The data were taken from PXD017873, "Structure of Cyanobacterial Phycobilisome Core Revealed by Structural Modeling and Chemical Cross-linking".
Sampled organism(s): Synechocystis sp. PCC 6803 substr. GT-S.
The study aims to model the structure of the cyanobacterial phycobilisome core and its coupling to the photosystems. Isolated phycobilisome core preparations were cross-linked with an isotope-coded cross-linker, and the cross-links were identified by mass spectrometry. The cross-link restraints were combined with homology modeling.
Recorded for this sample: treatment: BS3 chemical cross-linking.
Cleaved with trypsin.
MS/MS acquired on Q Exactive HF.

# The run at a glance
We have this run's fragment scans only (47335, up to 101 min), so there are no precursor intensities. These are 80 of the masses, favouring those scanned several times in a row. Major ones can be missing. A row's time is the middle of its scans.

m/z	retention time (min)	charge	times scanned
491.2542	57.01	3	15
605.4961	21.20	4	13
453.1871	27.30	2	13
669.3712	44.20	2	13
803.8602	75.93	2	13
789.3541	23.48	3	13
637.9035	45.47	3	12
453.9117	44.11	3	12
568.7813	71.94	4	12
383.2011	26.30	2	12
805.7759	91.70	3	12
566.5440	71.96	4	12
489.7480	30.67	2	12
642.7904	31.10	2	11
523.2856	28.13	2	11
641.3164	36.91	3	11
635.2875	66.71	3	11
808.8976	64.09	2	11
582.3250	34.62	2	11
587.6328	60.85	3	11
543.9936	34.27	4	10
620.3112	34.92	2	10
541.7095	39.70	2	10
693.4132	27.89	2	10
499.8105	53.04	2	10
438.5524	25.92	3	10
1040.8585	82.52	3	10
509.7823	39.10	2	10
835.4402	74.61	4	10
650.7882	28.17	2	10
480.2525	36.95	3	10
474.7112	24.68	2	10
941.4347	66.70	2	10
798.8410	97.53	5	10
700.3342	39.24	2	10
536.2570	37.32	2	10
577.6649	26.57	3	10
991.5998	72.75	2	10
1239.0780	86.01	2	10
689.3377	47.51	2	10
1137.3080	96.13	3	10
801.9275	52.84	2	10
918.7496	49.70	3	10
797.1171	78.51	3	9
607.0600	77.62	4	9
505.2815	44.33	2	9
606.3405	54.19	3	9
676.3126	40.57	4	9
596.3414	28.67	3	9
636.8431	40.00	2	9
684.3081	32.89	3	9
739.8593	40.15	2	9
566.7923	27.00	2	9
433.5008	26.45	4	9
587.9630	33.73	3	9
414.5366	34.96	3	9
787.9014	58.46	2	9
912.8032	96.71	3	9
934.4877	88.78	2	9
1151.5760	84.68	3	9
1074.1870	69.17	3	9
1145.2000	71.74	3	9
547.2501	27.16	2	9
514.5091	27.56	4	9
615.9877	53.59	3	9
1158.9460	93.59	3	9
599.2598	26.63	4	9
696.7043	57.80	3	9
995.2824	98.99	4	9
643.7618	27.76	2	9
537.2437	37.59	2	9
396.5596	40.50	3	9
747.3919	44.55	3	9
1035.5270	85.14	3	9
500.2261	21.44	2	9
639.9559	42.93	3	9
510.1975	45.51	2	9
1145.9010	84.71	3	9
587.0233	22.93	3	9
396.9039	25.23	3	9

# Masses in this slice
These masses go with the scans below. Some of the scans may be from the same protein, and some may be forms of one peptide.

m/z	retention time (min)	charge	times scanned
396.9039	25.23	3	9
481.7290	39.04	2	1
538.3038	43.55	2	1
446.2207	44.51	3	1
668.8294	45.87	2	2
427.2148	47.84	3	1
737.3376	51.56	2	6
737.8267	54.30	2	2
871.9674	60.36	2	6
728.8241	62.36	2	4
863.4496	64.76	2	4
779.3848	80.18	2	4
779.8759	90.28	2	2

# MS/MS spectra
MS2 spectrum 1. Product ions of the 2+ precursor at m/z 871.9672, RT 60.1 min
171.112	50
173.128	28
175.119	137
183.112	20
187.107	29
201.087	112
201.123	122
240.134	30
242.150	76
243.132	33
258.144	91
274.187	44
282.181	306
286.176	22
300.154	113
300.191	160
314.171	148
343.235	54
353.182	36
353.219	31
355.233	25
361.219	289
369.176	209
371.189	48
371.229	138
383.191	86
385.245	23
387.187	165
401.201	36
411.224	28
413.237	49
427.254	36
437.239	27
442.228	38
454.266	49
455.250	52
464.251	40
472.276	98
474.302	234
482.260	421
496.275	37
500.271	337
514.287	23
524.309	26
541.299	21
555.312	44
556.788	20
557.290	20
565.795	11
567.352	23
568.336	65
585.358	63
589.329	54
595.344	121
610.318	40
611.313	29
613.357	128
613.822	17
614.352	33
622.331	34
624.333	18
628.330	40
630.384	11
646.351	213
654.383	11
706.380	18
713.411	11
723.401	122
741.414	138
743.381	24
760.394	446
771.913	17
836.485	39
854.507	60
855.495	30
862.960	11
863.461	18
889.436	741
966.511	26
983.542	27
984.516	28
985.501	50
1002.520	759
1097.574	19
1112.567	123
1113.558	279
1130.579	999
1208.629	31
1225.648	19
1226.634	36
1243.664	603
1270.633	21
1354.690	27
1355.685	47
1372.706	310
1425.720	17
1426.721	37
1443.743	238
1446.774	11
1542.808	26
Assignment: LSVAEIQLENGDISVR
Confidence: 0.99
Protein: Phycobiliprotein ApcE (apcE, Q55544)
Ion assignments:
y_1	175.119
y_2	274.187
y_3	361.219
y_4	474.302
y_5	589.329
y_6	646.351
y_7	760.394
y_8	889.436
y_9	1002.520
y_10	1130.579
y_10^2	565.795
y_11	1243.664
y_11^2	622.331
y_12	1372.706
y_13	1443.743
y_14	1542.808
y_14^2	771.913
b_2	201.123
b_3	300.191
b_4	371.229
b_5	500.271
b_6	613.357
b_7	741.414
b_9	983.542
b_10	1097.574
y_9-H2O	984.516
y_9-NH3	985.501
y_10-H2O	1112.567
y_10-NH3	1113.558
y_10-H2O^2	556.788
y_11-H2O	1225.648
y_11-NH3	1226.634
y_11-NH3^2	613.822
y_12-H2O	1354.690
y_12-NH3	1355.685
y_13-H2O	1425.720
y_13-NH3	1426.721
b_2-H2O	183.112
b_3-H2O	282.181
b_4-H2O	353.219
b_5-H2O	482.260
b_6-H2O	595.344
b_7-H2O	723.401
b_8-H2O	836.485
b_9-NH3	966.511
a_2	173.128
a_4	343.235
a_5	472.276
a_6	585.358
precursor-H2O^2	862.960
precursor-NH3^2	863.461
int VA	171.112
int SV	187.107
int AE	201.087
int SVA-H2O	240.134
int IQ	242.150
int EI	243.132
int SVA	258.144
int VAE	300.154
int AEI	314.171
int EIQ-H2O	353.182
int IQL	355.233
int EIQ	371.189
int SVAE	387.187
int VAEI	413.237
int AEIQ	442.228
y_10-H2O^2 M+1	557.290

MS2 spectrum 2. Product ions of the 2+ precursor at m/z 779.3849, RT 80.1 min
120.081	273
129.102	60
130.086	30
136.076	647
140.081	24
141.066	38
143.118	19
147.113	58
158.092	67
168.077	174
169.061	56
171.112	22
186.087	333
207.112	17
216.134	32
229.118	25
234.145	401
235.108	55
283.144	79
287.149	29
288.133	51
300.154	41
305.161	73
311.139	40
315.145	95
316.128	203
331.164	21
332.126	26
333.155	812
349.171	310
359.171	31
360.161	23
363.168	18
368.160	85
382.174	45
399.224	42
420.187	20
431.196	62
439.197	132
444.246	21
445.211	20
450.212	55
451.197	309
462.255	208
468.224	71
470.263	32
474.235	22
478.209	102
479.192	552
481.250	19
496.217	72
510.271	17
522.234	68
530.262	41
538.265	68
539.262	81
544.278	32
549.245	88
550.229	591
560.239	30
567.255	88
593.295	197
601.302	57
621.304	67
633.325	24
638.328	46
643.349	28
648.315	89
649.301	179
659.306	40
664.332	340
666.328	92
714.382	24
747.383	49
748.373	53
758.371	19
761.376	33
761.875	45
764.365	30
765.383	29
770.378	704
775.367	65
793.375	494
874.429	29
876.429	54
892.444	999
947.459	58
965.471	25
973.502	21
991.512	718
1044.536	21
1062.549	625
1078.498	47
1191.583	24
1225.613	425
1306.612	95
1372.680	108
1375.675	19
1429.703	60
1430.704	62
Assignment: QGFYAVVEAMIDSK
Confidence: 0.99
Protein: Phycobiliprotein ApcE (apcE, Q55544)
Ion assignments:
y_1	147.113
y_2	234.145
y_3	349.171
y_4	462.255
y_5	593.295
y_6	664.332
y_7	793.375
y_8	892.444
y_9	991.512
y_10	1062.549
y_11	1225.613
y_12	1372.680
y_13	1429.703
b_2	186.087
b_3	333.155
b_4	496.217
b_5	567.255
b_6	666.328
b_9	965.471
y_1-H2O	129.102
y_1-NH3	130.086
y_2-H2O	216.134
y_3-H2O	331.164
y_4-H2O	444.246
y_7-H2O	775.367
y_8-H2O	874.429
y_9-H2O	973.502
y_10-H2O	1044.536
b_2-H2O	168.077
b_2-NH3	169.061
b_3-H2O	315.145
b_3-NH3	316.128
b_4-H2O	478.209
b_4-NH3	479.192
b_5-H2O	549.245
b_5-NH3	550.229
b_6-H2O	648.315
b_6-NH3	649.301
b_7-H2O	747.383
b_7-NH3	748.373
b_8-H2O	876.429
b_9-H2O	947.459
b_10-H2O	1078.498
b_11-H2O	1191.583
b_12-H2O	1306.612
a_2	158.092
a_3	305.161
a_4	468.224
a_5	539.262
a_6	638.328
precursor-H2O^2	770.378
int AV-CO	143.118
int AV	171.112
int YA-CO	207.112
int VE	229.118
int YA	235.108
int FY-CO	283.144
int VEA	300.154
int FY	311.139
int EAM	332.126
int MID	360.161
int GFY	368.160
int FYA	382.174
int AVVE	399.224
int VEAM	431.196
int GFYA	439.197
int EAMI	445.211
imm. F	120.081
imm. Y	136.076
y_13 M+1	1430.704

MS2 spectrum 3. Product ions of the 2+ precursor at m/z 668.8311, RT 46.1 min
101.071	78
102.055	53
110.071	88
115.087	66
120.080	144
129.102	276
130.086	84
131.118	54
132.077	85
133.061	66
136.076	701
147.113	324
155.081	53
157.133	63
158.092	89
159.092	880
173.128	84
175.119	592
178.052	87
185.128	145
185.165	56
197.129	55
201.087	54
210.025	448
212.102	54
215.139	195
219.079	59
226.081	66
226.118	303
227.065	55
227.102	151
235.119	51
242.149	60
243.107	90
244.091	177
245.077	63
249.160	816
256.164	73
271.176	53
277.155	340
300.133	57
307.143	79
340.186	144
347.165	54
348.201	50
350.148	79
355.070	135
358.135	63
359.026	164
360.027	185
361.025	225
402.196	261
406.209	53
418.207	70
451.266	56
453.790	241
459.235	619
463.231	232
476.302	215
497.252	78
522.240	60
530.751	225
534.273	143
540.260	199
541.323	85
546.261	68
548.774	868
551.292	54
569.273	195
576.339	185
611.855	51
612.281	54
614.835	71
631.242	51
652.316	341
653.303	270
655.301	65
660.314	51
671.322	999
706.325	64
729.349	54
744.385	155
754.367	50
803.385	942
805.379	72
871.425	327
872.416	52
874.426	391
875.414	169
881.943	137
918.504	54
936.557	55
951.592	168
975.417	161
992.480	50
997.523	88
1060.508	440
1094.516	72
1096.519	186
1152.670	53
Assignment: LYWAPHYVC[Carbamidomethyl]K
Confidence: 0.99
Protein: Phycobiliprotein ApcE (apcE, Q55544)
Ion assignments:
y_1	147.113
y_2	307.143
y_3	406.209
y_4	569.273
y_5	706.325
y_6	803.385
y_6^2	402.196
y_7	874.426
y_8	1060.508
y_8^2	530.751
y_9^2	612.281
b_2	277.155
b_3	463.231
b_4	534.273
y_1-H2O	129.102
y_1-NH3	130.086
y_8-NH3^2	522.240
a_2	249.160
precursor-NH3^2	660.314
int PHYV	497.252
imm. H	110.071
imm. Y	136.076
imm. W	159.092

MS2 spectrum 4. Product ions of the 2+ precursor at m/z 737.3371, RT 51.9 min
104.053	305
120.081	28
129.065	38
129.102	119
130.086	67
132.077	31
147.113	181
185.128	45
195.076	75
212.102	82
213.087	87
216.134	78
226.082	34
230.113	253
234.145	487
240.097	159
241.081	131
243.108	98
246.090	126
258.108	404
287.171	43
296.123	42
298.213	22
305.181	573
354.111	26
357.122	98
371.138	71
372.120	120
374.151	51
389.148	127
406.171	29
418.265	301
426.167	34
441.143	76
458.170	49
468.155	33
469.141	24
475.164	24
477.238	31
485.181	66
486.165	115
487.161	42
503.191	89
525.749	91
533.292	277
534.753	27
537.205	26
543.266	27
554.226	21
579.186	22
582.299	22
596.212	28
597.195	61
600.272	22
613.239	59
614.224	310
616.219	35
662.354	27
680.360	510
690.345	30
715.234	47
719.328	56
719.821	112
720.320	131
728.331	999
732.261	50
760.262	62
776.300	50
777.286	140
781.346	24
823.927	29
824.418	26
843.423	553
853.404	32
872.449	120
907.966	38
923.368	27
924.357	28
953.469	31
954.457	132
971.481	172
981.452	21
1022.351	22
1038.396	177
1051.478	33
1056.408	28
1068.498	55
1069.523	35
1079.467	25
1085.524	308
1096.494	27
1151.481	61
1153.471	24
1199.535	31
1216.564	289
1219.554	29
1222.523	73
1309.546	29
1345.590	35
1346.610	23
Assignment: QEMNQYFDIASK
Confidence: 0.99
Protein: Phycobiliprotein ApcE (apcE, Q55544)
Ion assignments:
y_1	147.113
y_2	234.145
y_3	305.181
y_4	418.265
y_5	533.292
y_6	680.360
y_7	843.423
y_8	971.481
y_9	1085.524
y_9^2	543.266
y_10	1216.564
b_2	258.108
b_3	389.148
b_4	503.191
b_8	1056.408
y_1-H2O	129.102
y_1-NH3	130.086
y_2-H2O	216.134
y_3-H2O	287.171
y_6-H2O	662.354
y_8-H2O	953.469
y_8-NH3	954.457
y_8-H2O^2	477.238
y_9-NH3	1068.498
y_9-NH3^2	534.753
y_10-NH3	1199.535
y_10-NH3^2	600.272
b_2-H2O	240.097
b_2-NH3	241.081
b_3-H2O	371.138
b_3-NH3	372.120
b_4-H2O	485.181
b_4-NH3	486.165
b_5-H2O	613.239
b_5-NH3	614.224
b_6-H2O	776.300
b_6-NH3	777.286
b_7-H2O	923.368
b_7-NH3	924.357
b_8-H2O	1038.396
b_9-H2O	1151.481
b_10-H2O	1222.523
b_11-H2O	1309.546
a_2	230.113
precursor-H2O^2	728.331
int IA	185.128
int NQ	243.108
int MN	246.090
int MNQ	374.151
int NQY	406.171
int YFD	426.167
int QYFD	554.226
imm. M	104.053
imm. F	120.081

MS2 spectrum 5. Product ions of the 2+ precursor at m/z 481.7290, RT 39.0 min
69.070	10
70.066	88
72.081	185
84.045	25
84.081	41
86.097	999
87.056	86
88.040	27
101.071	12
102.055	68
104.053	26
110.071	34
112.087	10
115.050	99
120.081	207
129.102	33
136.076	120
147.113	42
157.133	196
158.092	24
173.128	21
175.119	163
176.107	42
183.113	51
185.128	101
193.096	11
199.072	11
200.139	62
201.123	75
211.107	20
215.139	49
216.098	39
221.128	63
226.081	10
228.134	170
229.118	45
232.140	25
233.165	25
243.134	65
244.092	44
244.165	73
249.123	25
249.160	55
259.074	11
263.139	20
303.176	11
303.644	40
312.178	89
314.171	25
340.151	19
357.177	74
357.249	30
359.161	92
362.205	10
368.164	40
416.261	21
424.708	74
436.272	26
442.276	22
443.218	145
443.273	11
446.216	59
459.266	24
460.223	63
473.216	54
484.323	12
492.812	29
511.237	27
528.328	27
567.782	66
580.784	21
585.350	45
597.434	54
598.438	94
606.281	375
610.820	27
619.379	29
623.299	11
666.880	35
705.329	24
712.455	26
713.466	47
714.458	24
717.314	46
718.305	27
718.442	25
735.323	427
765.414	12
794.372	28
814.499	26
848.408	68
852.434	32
Assignment: [Carbamyl]-AIEYMHR
Confidence: 0.75
Protein: Phycobiliprotein ApcE (apcE, Q55544), if the peptide is right
Ion assignments:
y_1	175.119
y_2	312.178
y_3	443.218
y_4	606.281
y_4^2	303.644
y_5	735.323
y_5^2	368.164
y_6	848.408
y_6^2	424.708
b_1	115.050
b_2	228.134
b_3	357.177
y_1-NH3	158.092
y_5-H2O	717.314
y_5-H2O^2	359.161
a_1	87.056
a_2	200.139
precursor-NH3^2	473.216
int IE-CO	215.139
int IE	243.134
imm. E-H2O	84.045
imm. L/I	86.097
imm. E	102.055
imm. M	104.053
imm. H	110.071
imm. R-NH3	112.087
imm. Y	136.076

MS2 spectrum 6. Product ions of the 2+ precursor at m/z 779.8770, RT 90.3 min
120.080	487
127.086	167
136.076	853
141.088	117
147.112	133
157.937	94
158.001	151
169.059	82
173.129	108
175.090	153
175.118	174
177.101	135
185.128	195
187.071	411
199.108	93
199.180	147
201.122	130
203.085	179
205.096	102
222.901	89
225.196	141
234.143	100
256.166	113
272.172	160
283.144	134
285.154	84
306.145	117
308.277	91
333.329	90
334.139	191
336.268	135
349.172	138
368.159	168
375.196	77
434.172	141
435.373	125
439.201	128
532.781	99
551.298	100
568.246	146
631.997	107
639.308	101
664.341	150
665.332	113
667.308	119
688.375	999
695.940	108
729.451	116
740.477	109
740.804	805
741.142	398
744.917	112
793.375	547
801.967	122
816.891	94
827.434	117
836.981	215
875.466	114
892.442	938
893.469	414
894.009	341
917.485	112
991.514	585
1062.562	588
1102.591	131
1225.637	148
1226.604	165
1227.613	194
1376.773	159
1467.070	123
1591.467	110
Compared with scan 2, this peptide measures about 0.98 Da heavier. Recurring here: that scan's y_1, y_2, y_3, y_6, y_7, y_8, y_9 and y_10. Shifted by that mass: that scan's b_2 to 187.071, b_3 to 334.139, b_5 to 568.246, b_6 to 667.308.
Assignment: Q[Deamidated]GFYAVVEAMIDSK
Confidence: 0.98
Protein: Phycobiliprotein ApcE (apcE, Q55544)
Ion assignments:
y_1	147.112
y_2	234.143
y_3	349.172
y_6	664.341
y_7	793.375
y_8	892.442
y_9	991.514
y_10	1062.562
b_2	187.071
b_3	334.139
b_5	568.246
b_6	667.308
b_2-H2O	169.059
a_3	306.145
int GFY	368.159
imm. F	120.080
imm. Y	136.076

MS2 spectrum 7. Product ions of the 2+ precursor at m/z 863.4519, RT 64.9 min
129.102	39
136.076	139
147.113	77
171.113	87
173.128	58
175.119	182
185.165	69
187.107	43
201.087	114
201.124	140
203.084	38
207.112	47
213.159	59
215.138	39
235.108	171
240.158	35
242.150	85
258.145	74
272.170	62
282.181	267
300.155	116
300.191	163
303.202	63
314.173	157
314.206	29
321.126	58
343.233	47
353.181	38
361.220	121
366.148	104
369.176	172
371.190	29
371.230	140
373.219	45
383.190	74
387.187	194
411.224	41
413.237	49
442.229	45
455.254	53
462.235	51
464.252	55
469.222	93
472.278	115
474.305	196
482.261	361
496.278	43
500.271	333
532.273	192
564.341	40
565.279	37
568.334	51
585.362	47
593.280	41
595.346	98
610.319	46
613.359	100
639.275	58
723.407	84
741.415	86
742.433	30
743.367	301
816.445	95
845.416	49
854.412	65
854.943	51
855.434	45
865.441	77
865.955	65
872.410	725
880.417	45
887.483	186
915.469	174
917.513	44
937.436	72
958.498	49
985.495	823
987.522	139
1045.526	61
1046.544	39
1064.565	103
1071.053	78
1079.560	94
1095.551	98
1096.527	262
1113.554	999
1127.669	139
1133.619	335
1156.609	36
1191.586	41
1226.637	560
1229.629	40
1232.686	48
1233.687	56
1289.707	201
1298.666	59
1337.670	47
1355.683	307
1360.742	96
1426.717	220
Against scan 1, the neutral mass is about 17.03 Da lighter. Shared peaks include scan 1's b_3, b_4, b_5, b_6, b_7, y_1, y_3 and y_4. Moved by the same mass: that scan's y_7 to 743.367, y_8 to 872.410, y_9 to 985.495, y_10 to 1113.554, y_11 to 1226.637.
Assignment: LSVAEIQLEN[Ammonia-loss]GDISVR
Confidence: 0.70
Protein: Phycobiliprotein ApcE (apcE, Q55544), if the peptide is right
Ion assignments:
y_1	175.119
y_3	361.220
y_4	474.305
y_7	743.367
y_8	872.410
y_9	985.495
y_10	1113.554
y_11	1226.637
y_12	1355.683
y_13	1426.717
b_2	201.124
b_3	300.191
b_4	371.230
b_5	500.271
b_6	613.359
b_7	741.415
y_10-H2O	1095.551
y_10-NH3	1096.527
y_12-H2O	1337.670
b_3-H2O	282.181
b_5-H2O	482.261
b_6-H2O	595.346
b_7-H2O	723.407
a_2	173.128
a_4	343.233
a_5	472.278
a_6	585.362
precursor-NH3^2	854.943
int VA	171.113
int SV	187.107
int AE	201.087
int IQ	242.150
int SVA	258.145
int VAE	300.155
int AEI	314.173
int EIQ-H2O	353.181
int EIQ	371.190
int SVAE	387.187
int VAEI	413.237
int AEIQ	442.229

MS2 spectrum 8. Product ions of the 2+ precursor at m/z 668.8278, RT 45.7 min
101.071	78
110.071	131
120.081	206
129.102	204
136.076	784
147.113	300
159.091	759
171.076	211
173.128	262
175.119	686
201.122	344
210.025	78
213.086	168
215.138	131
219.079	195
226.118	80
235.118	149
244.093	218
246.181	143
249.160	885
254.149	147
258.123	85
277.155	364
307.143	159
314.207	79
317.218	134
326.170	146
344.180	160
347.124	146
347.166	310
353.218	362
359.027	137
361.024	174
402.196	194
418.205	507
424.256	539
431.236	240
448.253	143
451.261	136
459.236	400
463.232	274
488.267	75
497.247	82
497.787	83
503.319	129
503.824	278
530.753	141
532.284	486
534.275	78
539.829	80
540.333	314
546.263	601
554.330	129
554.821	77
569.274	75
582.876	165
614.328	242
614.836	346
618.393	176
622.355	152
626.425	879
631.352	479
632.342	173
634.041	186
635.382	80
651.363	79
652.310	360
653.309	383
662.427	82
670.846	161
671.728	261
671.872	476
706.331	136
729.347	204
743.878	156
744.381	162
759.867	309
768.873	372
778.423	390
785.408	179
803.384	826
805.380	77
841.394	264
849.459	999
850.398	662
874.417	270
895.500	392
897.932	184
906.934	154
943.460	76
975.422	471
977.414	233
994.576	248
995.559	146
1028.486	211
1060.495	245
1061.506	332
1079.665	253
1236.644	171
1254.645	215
Same precursor as scan 3 and at about the same time. The peaks in common include scan 3's y_2, y_4, y_5, y_6, y_6^2, y_7, y_8 and y_8^2.
Assignment: LYWAPHYVC[Carbamidomethyl]K
Confidence: 0.99
Protein: Phycobiliprotein ApcE (apcE, Q55544)
Ion assignments:
y_1	147.113
y_2	307.143
y_4	569.274
y_5	706.331
y_6	803.384
y_6^2	402.196
y_7	874.417
y_8	1060.495
y_8^2	530.753
b_2	277.155
b_3	463.232
b_4	534.275
y_1-H2O	129.102
a_2	249.160
int PHYV	497.247
imm. H	110.071
imm. Y	136.076
imm. W	159.091

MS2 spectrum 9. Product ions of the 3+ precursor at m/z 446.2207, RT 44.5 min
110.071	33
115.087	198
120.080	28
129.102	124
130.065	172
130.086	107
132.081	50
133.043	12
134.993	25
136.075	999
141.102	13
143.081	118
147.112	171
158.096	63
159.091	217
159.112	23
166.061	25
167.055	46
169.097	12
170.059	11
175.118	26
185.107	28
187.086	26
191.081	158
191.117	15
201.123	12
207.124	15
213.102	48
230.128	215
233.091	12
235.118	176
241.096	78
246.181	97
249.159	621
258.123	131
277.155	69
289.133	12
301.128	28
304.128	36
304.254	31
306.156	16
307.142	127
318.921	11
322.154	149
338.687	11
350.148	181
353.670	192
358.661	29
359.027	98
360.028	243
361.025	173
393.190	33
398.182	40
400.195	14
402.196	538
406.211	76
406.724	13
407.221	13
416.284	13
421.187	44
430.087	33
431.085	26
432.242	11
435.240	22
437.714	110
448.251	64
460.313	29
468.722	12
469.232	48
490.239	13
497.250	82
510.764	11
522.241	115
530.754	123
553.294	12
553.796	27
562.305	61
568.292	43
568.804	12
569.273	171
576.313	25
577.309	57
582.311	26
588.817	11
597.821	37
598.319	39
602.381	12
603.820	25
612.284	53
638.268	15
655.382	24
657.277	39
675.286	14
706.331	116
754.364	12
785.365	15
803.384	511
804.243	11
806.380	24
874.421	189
The same neutral mass as scan 8, in a different charge state. The peaks in common include that scan's y_1, y_2, y_4, y_5, y_6, y_6^2, y_7 and y_8^2.
Assignment: LYWAPHYVC[Carbamidomethyl]K
Confidence: 0.99
Protein: Phycobiliprotein ApcE (apcE, Q55544)
Ion assignments:
y_1	147.112
y_2	307.142
y_3	406.211
y_4	569.273
y_5	706.331
y_5^2	353.670
y_6	803.384
y_6^2	402.196
y_7	874.421
y_7^2	437.714
y_8^2	530.754
y_9^2	612.284
b_2	277.155
y_1-H2O	129.102
y_1-NH3	130.086
y_2-H2O	289.133
y_8-NH3^2	522.241
a_2	249.159
a_3	435.240
int AP-CO	141.102
int AP	169.097
int PH-CO	207.124
int WA-CO	230.128
int PH	235.118
int WA	258.123
int HY	301.128
int APH	306.156
int YW-CO	322.154
int YW	350.148
int PHY	398.182
int HYV	400.195
int YWA	421.187
int PHYV	497.250
int PHYVC[Carbamidomethyl]	657.277
imm. H	110.071
imm. C(cam)	133.043
imm. Y	136.075
imm. W	159.091

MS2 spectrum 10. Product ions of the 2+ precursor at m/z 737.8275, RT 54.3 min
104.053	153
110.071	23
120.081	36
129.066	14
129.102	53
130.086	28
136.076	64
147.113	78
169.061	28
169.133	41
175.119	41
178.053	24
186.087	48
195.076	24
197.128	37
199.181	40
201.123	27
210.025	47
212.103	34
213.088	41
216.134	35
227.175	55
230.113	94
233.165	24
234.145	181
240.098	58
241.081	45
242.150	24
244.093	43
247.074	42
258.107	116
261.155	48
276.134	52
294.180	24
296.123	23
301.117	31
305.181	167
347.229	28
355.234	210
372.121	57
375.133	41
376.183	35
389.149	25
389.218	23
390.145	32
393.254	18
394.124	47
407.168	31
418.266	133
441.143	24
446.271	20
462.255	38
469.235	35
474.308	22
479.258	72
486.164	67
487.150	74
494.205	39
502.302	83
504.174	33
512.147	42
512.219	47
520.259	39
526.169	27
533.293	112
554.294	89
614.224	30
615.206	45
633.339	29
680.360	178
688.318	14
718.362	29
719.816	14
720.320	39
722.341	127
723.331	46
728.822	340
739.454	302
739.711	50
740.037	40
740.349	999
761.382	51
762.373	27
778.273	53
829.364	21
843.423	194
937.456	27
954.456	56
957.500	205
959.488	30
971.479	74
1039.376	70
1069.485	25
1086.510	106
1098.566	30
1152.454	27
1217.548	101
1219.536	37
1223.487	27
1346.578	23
Against scan 4, this peptide measures about 0.98 Da heavier. The peaks in common include that scan's y_1, y_2, y_3, y_4, y_5, y_6, y_7 and y_8. Moved by the same mass: that scan's b_4 to 504.174, y_9 to 1086.510, y_10 to 1217.548.
Assignment: QEMN[Deamidated]QYFDIASK
Confidence: 0.99
Protein: Phycobiliprotein ApcE (apcE, Q55544)
Ion assignments:
y_1	147.113
y_2	234.145
y_3	305.181
y_4	418.266
y_5	533.293
y_6	680.360
y_7	843.423
y_8	971.479
y_9	1086.510
y_10	1217.548
b_2	258.107
b_3	389.149
b_4	504.174
y_1-H2O	129.102
y_1-NH3	130.086
y_2-H2O	216.134
y_8-NH3	954.456
y_9-NH3	1069.485
b_2-H2O	240.098
b_2-NH3	241.081
b_3-NH3	372.121
b_4-H2O	486.164
b_4-NH3	487.150
b_5-H2O	614.224
b_5-NH3	615.206
b_6-NH3	778.273
b_8-H2O	1039.376
a_2	230.113
precursor-H2O^2	728.822
int N[Deamidated]Q	244.093
int MN[Deamidated]	247.074
int MN[Deamidated]Q	375.133
imm. M	104.053
imm. F	120.081
imm. Y	136.076

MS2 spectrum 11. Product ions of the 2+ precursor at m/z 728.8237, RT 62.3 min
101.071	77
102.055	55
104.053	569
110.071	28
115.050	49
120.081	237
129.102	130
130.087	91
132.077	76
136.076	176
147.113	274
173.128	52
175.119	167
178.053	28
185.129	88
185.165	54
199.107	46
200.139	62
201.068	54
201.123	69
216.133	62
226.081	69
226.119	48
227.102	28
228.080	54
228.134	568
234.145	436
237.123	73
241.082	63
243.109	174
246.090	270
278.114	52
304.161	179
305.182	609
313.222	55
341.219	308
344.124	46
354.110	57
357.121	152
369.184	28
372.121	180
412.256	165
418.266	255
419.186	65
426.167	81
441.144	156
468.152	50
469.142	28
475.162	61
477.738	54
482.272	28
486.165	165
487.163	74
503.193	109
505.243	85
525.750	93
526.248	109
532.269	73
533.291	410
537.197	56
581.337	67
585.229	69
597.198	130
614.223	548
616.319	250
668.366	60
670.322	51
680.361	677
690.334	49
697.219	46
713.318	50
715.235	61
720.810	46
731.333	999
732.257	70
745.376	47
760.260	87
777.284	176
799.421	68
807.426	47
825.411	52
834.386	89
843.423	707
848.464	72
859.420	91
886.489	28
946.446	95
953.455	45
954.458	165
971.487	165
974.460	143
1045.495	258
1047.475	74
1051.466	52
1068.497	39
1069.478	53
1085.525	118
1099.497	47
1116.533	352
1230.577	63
Relative to scan 4, this peptide measures about 17.03 Da lighter. Recurring here: scan 4's y_2, y_3, y_4, y_5, y_6, y_7, y_8 and y_9. Moved by the same mass: scan 4's b_2 to 241.082, b_3 to 372.121, b_4 to 486.165.
Assignment: [Gln->pyro-Glu]-QEMNQYFDIASK
Confidence: 0.99
Protein: Phycobiliprotein ApcE (apcE, Q55544)
Ion assignments:
y_1	147.113
y_2	234.145
y_3	305.182
y_4	418.266
y_5	533.291
y_6	680.361
y_7	843.423
y_8	971.487
y_9	1085.525
b_2	241.082
b_3	372.121
b_4	486.165
b_5	614.223
b_6	777.284
y_1-H2O	129.102
y_1-NH3	130.087
y_2-H2O	216.133
y_7-H2O	825.411
y_8-NH3	954.458
y_9-NH3	1068.497
b_3-H2O	354.110
b_4-H2O	468.152
b_4-NH3	469.142
b_5-NH3	597.198
b_6-NH3	760.260
a_3	344.124
int IA	185.129
int NQ	243.109
int MN	246.090
int YFD	426.167
int EMNQ	503.193
imm. Q	101.071
imm. E	102.055
imm. M	104.053
imm. F	120.081
imm. Y	136.076

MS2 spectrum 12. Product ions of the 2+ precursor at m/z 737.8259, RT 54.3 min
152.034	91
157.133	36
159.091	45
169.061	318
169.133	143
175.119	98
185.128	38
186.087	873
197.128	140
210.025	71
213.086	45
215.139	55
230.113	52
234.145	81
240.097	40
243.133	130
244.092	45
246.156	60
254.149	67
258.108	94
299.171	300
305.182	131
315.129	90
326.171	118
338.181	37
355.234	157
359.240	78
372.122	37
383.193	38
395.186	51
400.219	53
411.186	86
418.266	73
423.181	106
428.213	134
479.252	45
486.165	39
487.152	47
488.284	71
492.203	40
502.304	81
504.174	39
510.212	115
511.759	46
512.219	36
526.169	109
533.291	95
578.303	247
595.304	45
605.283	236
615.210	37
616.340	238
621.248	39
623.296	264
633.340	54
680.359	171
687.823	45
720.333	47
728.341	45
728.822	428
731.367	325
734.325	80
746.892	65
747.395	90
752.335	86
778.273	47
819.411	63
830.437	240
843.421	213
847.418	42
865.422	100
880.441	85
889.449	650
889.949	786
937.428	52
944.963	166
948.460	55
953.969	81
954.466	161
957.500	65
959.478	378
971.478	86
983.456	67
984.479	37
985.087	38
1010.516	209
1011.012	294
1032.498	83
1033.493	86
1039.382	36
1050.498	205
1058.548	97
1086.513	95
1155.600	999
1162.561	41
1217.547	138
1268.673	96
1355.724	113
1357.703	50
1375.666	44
Same precursor as scan 10 and at about the same time. The peaks in common include scan 10's y_3, y_4, y_5, y_6, y_7, y_8, y_9 and y_10.
Assignment: QEMN[Deamidated]QYFDIASK
Confidence: 0.99
Protein: Phycobiliprotein ApcE (apcE, Q55544)
Ion assignments:
y_2	234.145
y_3	305.182
y_4	418.266
y_5	533.291
y_6	680.359
y_7	843.421
y_8	971.478
y_9	1086.513
y_10	1217.547
b_2	258.108
b_4	504.174
b_2-H2O	240.097
b_3-NH3	372.122
b_4-H2O	486.165
b_4-NH3	487.152
b_5-NH3	615.210
b_6-NH3	778.273
b_8-H2O	1039.382
a_2	230.113
precursor-H2O^2	728.822

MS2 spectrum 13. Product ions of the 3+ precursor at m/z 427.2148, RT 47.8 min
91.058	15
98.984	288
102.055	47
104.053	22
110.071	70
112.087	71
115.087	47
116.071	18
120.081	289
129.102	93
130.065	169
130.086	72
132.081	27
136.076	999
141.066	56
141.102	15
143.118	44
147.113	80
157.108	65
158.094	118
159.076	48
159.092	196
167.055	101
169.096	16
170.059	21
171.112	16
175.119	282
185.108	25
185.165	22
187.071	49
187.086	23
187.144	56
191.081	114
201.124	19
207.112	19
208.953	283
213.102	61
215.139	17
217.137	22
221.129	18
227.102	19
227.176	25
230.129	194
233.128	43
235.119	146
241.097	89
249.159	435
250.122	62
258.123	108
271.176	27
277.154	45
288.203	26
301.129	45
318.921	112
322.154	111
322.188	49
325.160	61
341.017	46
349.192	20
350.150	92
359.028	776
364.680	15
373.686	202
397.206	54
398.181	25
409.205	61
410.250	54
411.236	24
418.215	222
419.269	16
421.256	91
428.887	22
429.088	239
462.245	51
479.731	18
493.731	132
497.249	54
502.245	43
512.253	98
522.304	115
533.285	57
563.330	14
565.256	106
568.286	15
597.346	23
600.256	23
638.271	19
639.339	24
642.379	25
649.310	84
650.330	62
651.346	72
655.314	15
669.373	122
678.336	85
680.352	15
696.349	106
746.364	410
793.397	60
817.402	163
Compared with scan 9, the neutral mass is about 57.02 Da lighter. The peaks in common include that scan's b_2 and y_1. Moved by the same mass, divided by the ion's charge: that scan's y_2 to 250.122, y_3 to 349.192, y_4 to 512.253, y_5 to 649.310, y_5^2 to 325.160.
Assignment: LYWAPHYVCK
Confidence: 0.99
Protein: Phycobiliprotein ApcE (apcE, Q55544)
Ion assignments:
y_1	147.113
y_2	250.122
y_3	349.192
y_4	512.253
y_5	649.310
y_5^2	325.160
y_6	746.364
y_6^2	373.686
y_7	817.402
y_7^2	409.205
y_8^2	502.245
b_2	277.154
y_1-H2O	129.102
y_1-NH3	130.086
y_8-NH3^2	493.731
a_2	249.159
int PHY	398.181
int PHYV	497.249
int PHYVC	600.256
imm. H	110.071
imm. Y	136.076
imm. W	159.092

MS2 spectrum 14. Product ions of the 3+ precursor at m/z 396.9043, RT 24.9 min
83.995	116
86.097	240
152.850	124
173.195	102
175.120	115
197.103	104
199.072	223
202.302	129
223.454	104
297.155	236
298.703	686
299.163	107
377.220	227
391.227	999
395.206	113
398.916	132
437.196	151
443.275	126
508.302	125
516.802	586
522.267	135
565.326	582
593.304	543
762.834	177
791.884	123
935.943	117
Assignment: RLLGRPTYGR
Confidence: 0.90
Protein: Phycobiliprotein ApcE (apcE, Q55544)
Ion assignments:
y_1	175.120
y_3	395.206
y_5	593.304
y_5^2	297.155
y_9^2	516.802
b_5^2	298.703
precursor-NH3^3	391.227
imm. L/I	86.097

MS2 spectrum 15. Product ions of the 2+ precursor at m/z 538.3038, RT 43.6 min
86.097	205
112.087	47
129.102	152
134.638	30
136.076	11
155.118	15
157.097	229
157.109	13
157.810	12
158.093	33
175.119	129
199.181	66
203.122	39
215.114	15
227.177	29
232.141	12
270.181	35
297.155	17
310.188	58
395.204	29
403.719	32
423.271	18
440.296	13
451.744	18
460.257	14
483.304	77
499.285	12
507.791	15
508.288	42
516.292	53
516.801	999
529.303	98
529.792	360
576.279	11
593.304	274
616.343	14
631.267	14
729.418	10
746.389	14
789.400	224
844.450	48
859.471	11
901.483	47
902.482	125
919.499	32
Relative to scan 14, this peptide measures about 113.10 Da lighter. The peaks in common include that scan's y_1, y_3, y_5 and y_5^2. Moved by the same mass, divided by the ion's charge: scan 14's y_9^2 to 460.257 (y_8^2 here).
Assignment: [Carbamyl]-LLGRPTYGR
Confidence: 0.90
Protein: Phycobiliprotein ApcE (apcE, Q55544)
Ion assignments:
y_1	175.119
y_2	232.141
y_3	395.204
y_5	593.304
y_5^2	297.155
y_7^2	403.719
y_8	919.499
y_8^2	460.257
b_1	157.097
b_2	270.181
b_4	483.304
b_8	901.483
y_1-H2O	157.109
y_1-NH3	158.093
y_2-NH3	215.114
y_5-NH3	576.279
y_7-NH3	789.400
y_8-NH3	902.482
y_8-NH3^2	451.744
a_1	129.102
precursor-H2O^2	529.303
precursor-NH3^2	529.792
imm. L/I	86.097
imm. R-NH3	112.087
imm. Y	136.076

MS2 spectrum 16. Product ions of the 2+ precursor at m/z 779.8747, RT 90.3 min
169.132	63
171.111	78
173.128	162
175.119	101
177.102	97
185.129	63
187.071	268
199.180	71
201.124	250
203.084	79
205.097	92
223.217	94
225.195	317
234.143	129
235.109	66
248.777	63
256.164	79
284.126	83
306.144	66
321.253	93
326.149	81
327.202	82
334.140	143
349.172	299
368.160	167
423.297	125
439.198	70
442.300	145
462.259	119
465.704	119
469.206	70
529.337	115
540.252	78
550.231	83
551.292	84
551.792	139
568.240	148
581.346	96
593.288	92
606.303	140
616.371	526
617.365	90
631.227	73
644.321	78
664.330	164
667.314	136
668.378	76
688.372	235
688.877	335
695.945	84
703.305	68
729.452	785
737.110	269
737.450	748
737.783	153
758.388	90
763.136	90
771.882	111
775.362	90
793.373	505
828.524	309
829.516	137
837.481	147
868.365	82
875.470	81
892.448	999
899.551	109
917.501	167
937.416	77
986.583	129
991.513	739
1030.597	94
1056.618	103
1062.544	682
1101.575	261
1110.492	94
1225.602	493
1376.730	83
The same precursor as scan 6 and at about the same time. The peaks in common include that scan's b_6, y_2, y_3, y_6, y_7, y_8, y_9 and y_10.
Assignment: Q[Deamidated]GFYAVVEAMIDSK
Confidence: 0.99
Protein: Phycobiliprotein ApcE (apcE, Q55544)
Ion assignments:
y_2	234.143
y_3	349.172
y_4	462.259
y_5	593.288
y_6	664.330
y_7	793.373
y_8	892.448
y_9	991.513
y_10	1062.544
y_11	1225.602
b_2	187.071
b_3	334.140
b_5	568.240
b_6	667.314
y_7-H2O	775.362
b_5-H2O	550.231
a_3	306.144
int GFY	368.160
int GFYA	439.198

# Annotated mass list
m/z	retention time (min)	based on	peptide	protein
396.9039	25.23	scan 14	RLLGRPTYGR	apcE
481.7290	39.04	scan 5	[Carbamyl]-AIEYMHR (uncertain)	apcE, if the peptide is right
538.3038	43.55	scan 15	[Carbamyl]-LLGRPTYGR	apcE
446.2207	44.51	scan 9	LYWAPHYVC[Carbamidomethyl]K	apcE
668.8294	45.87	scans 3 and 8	LYWAPHYVC[Carbamidomethyl]K	apcE
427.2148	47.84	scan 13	LYWAPHYVCK	apcE
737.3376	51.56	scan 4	QEMNQYFDIASK	apcE
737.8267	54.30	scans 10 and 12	QEMN[Deamidated]QYFDIASK	apcE
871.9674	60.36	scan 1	LSVAEIQLENGDISVR	apcE
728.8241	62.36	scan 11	[Gln->pyro-Glu]-QEMNQYFDIASK	apcE
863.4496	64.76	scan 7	LSVAEIQLEN[Ammonia-loss]GDISVR (uncertain)	apcE, if the peptide is right
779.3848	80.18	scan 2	QGFYAVVEAMIDSK	apcE
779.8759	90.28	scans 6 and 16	Q[Deamidated]GFYAVVEAMIDSK	apcE

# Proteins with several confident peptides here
- Scans 1, 2, 3, 4, 6, 8, 9, 10, 11, 12, 13, 14, 15 and 16: 6 peptides of Phycobiliprotein ApcE (apcE, Q55544). These scans cover residues 561-576, 591-600 and 608-643 of its 896 residues. Scans 5 and 7 may belong here too.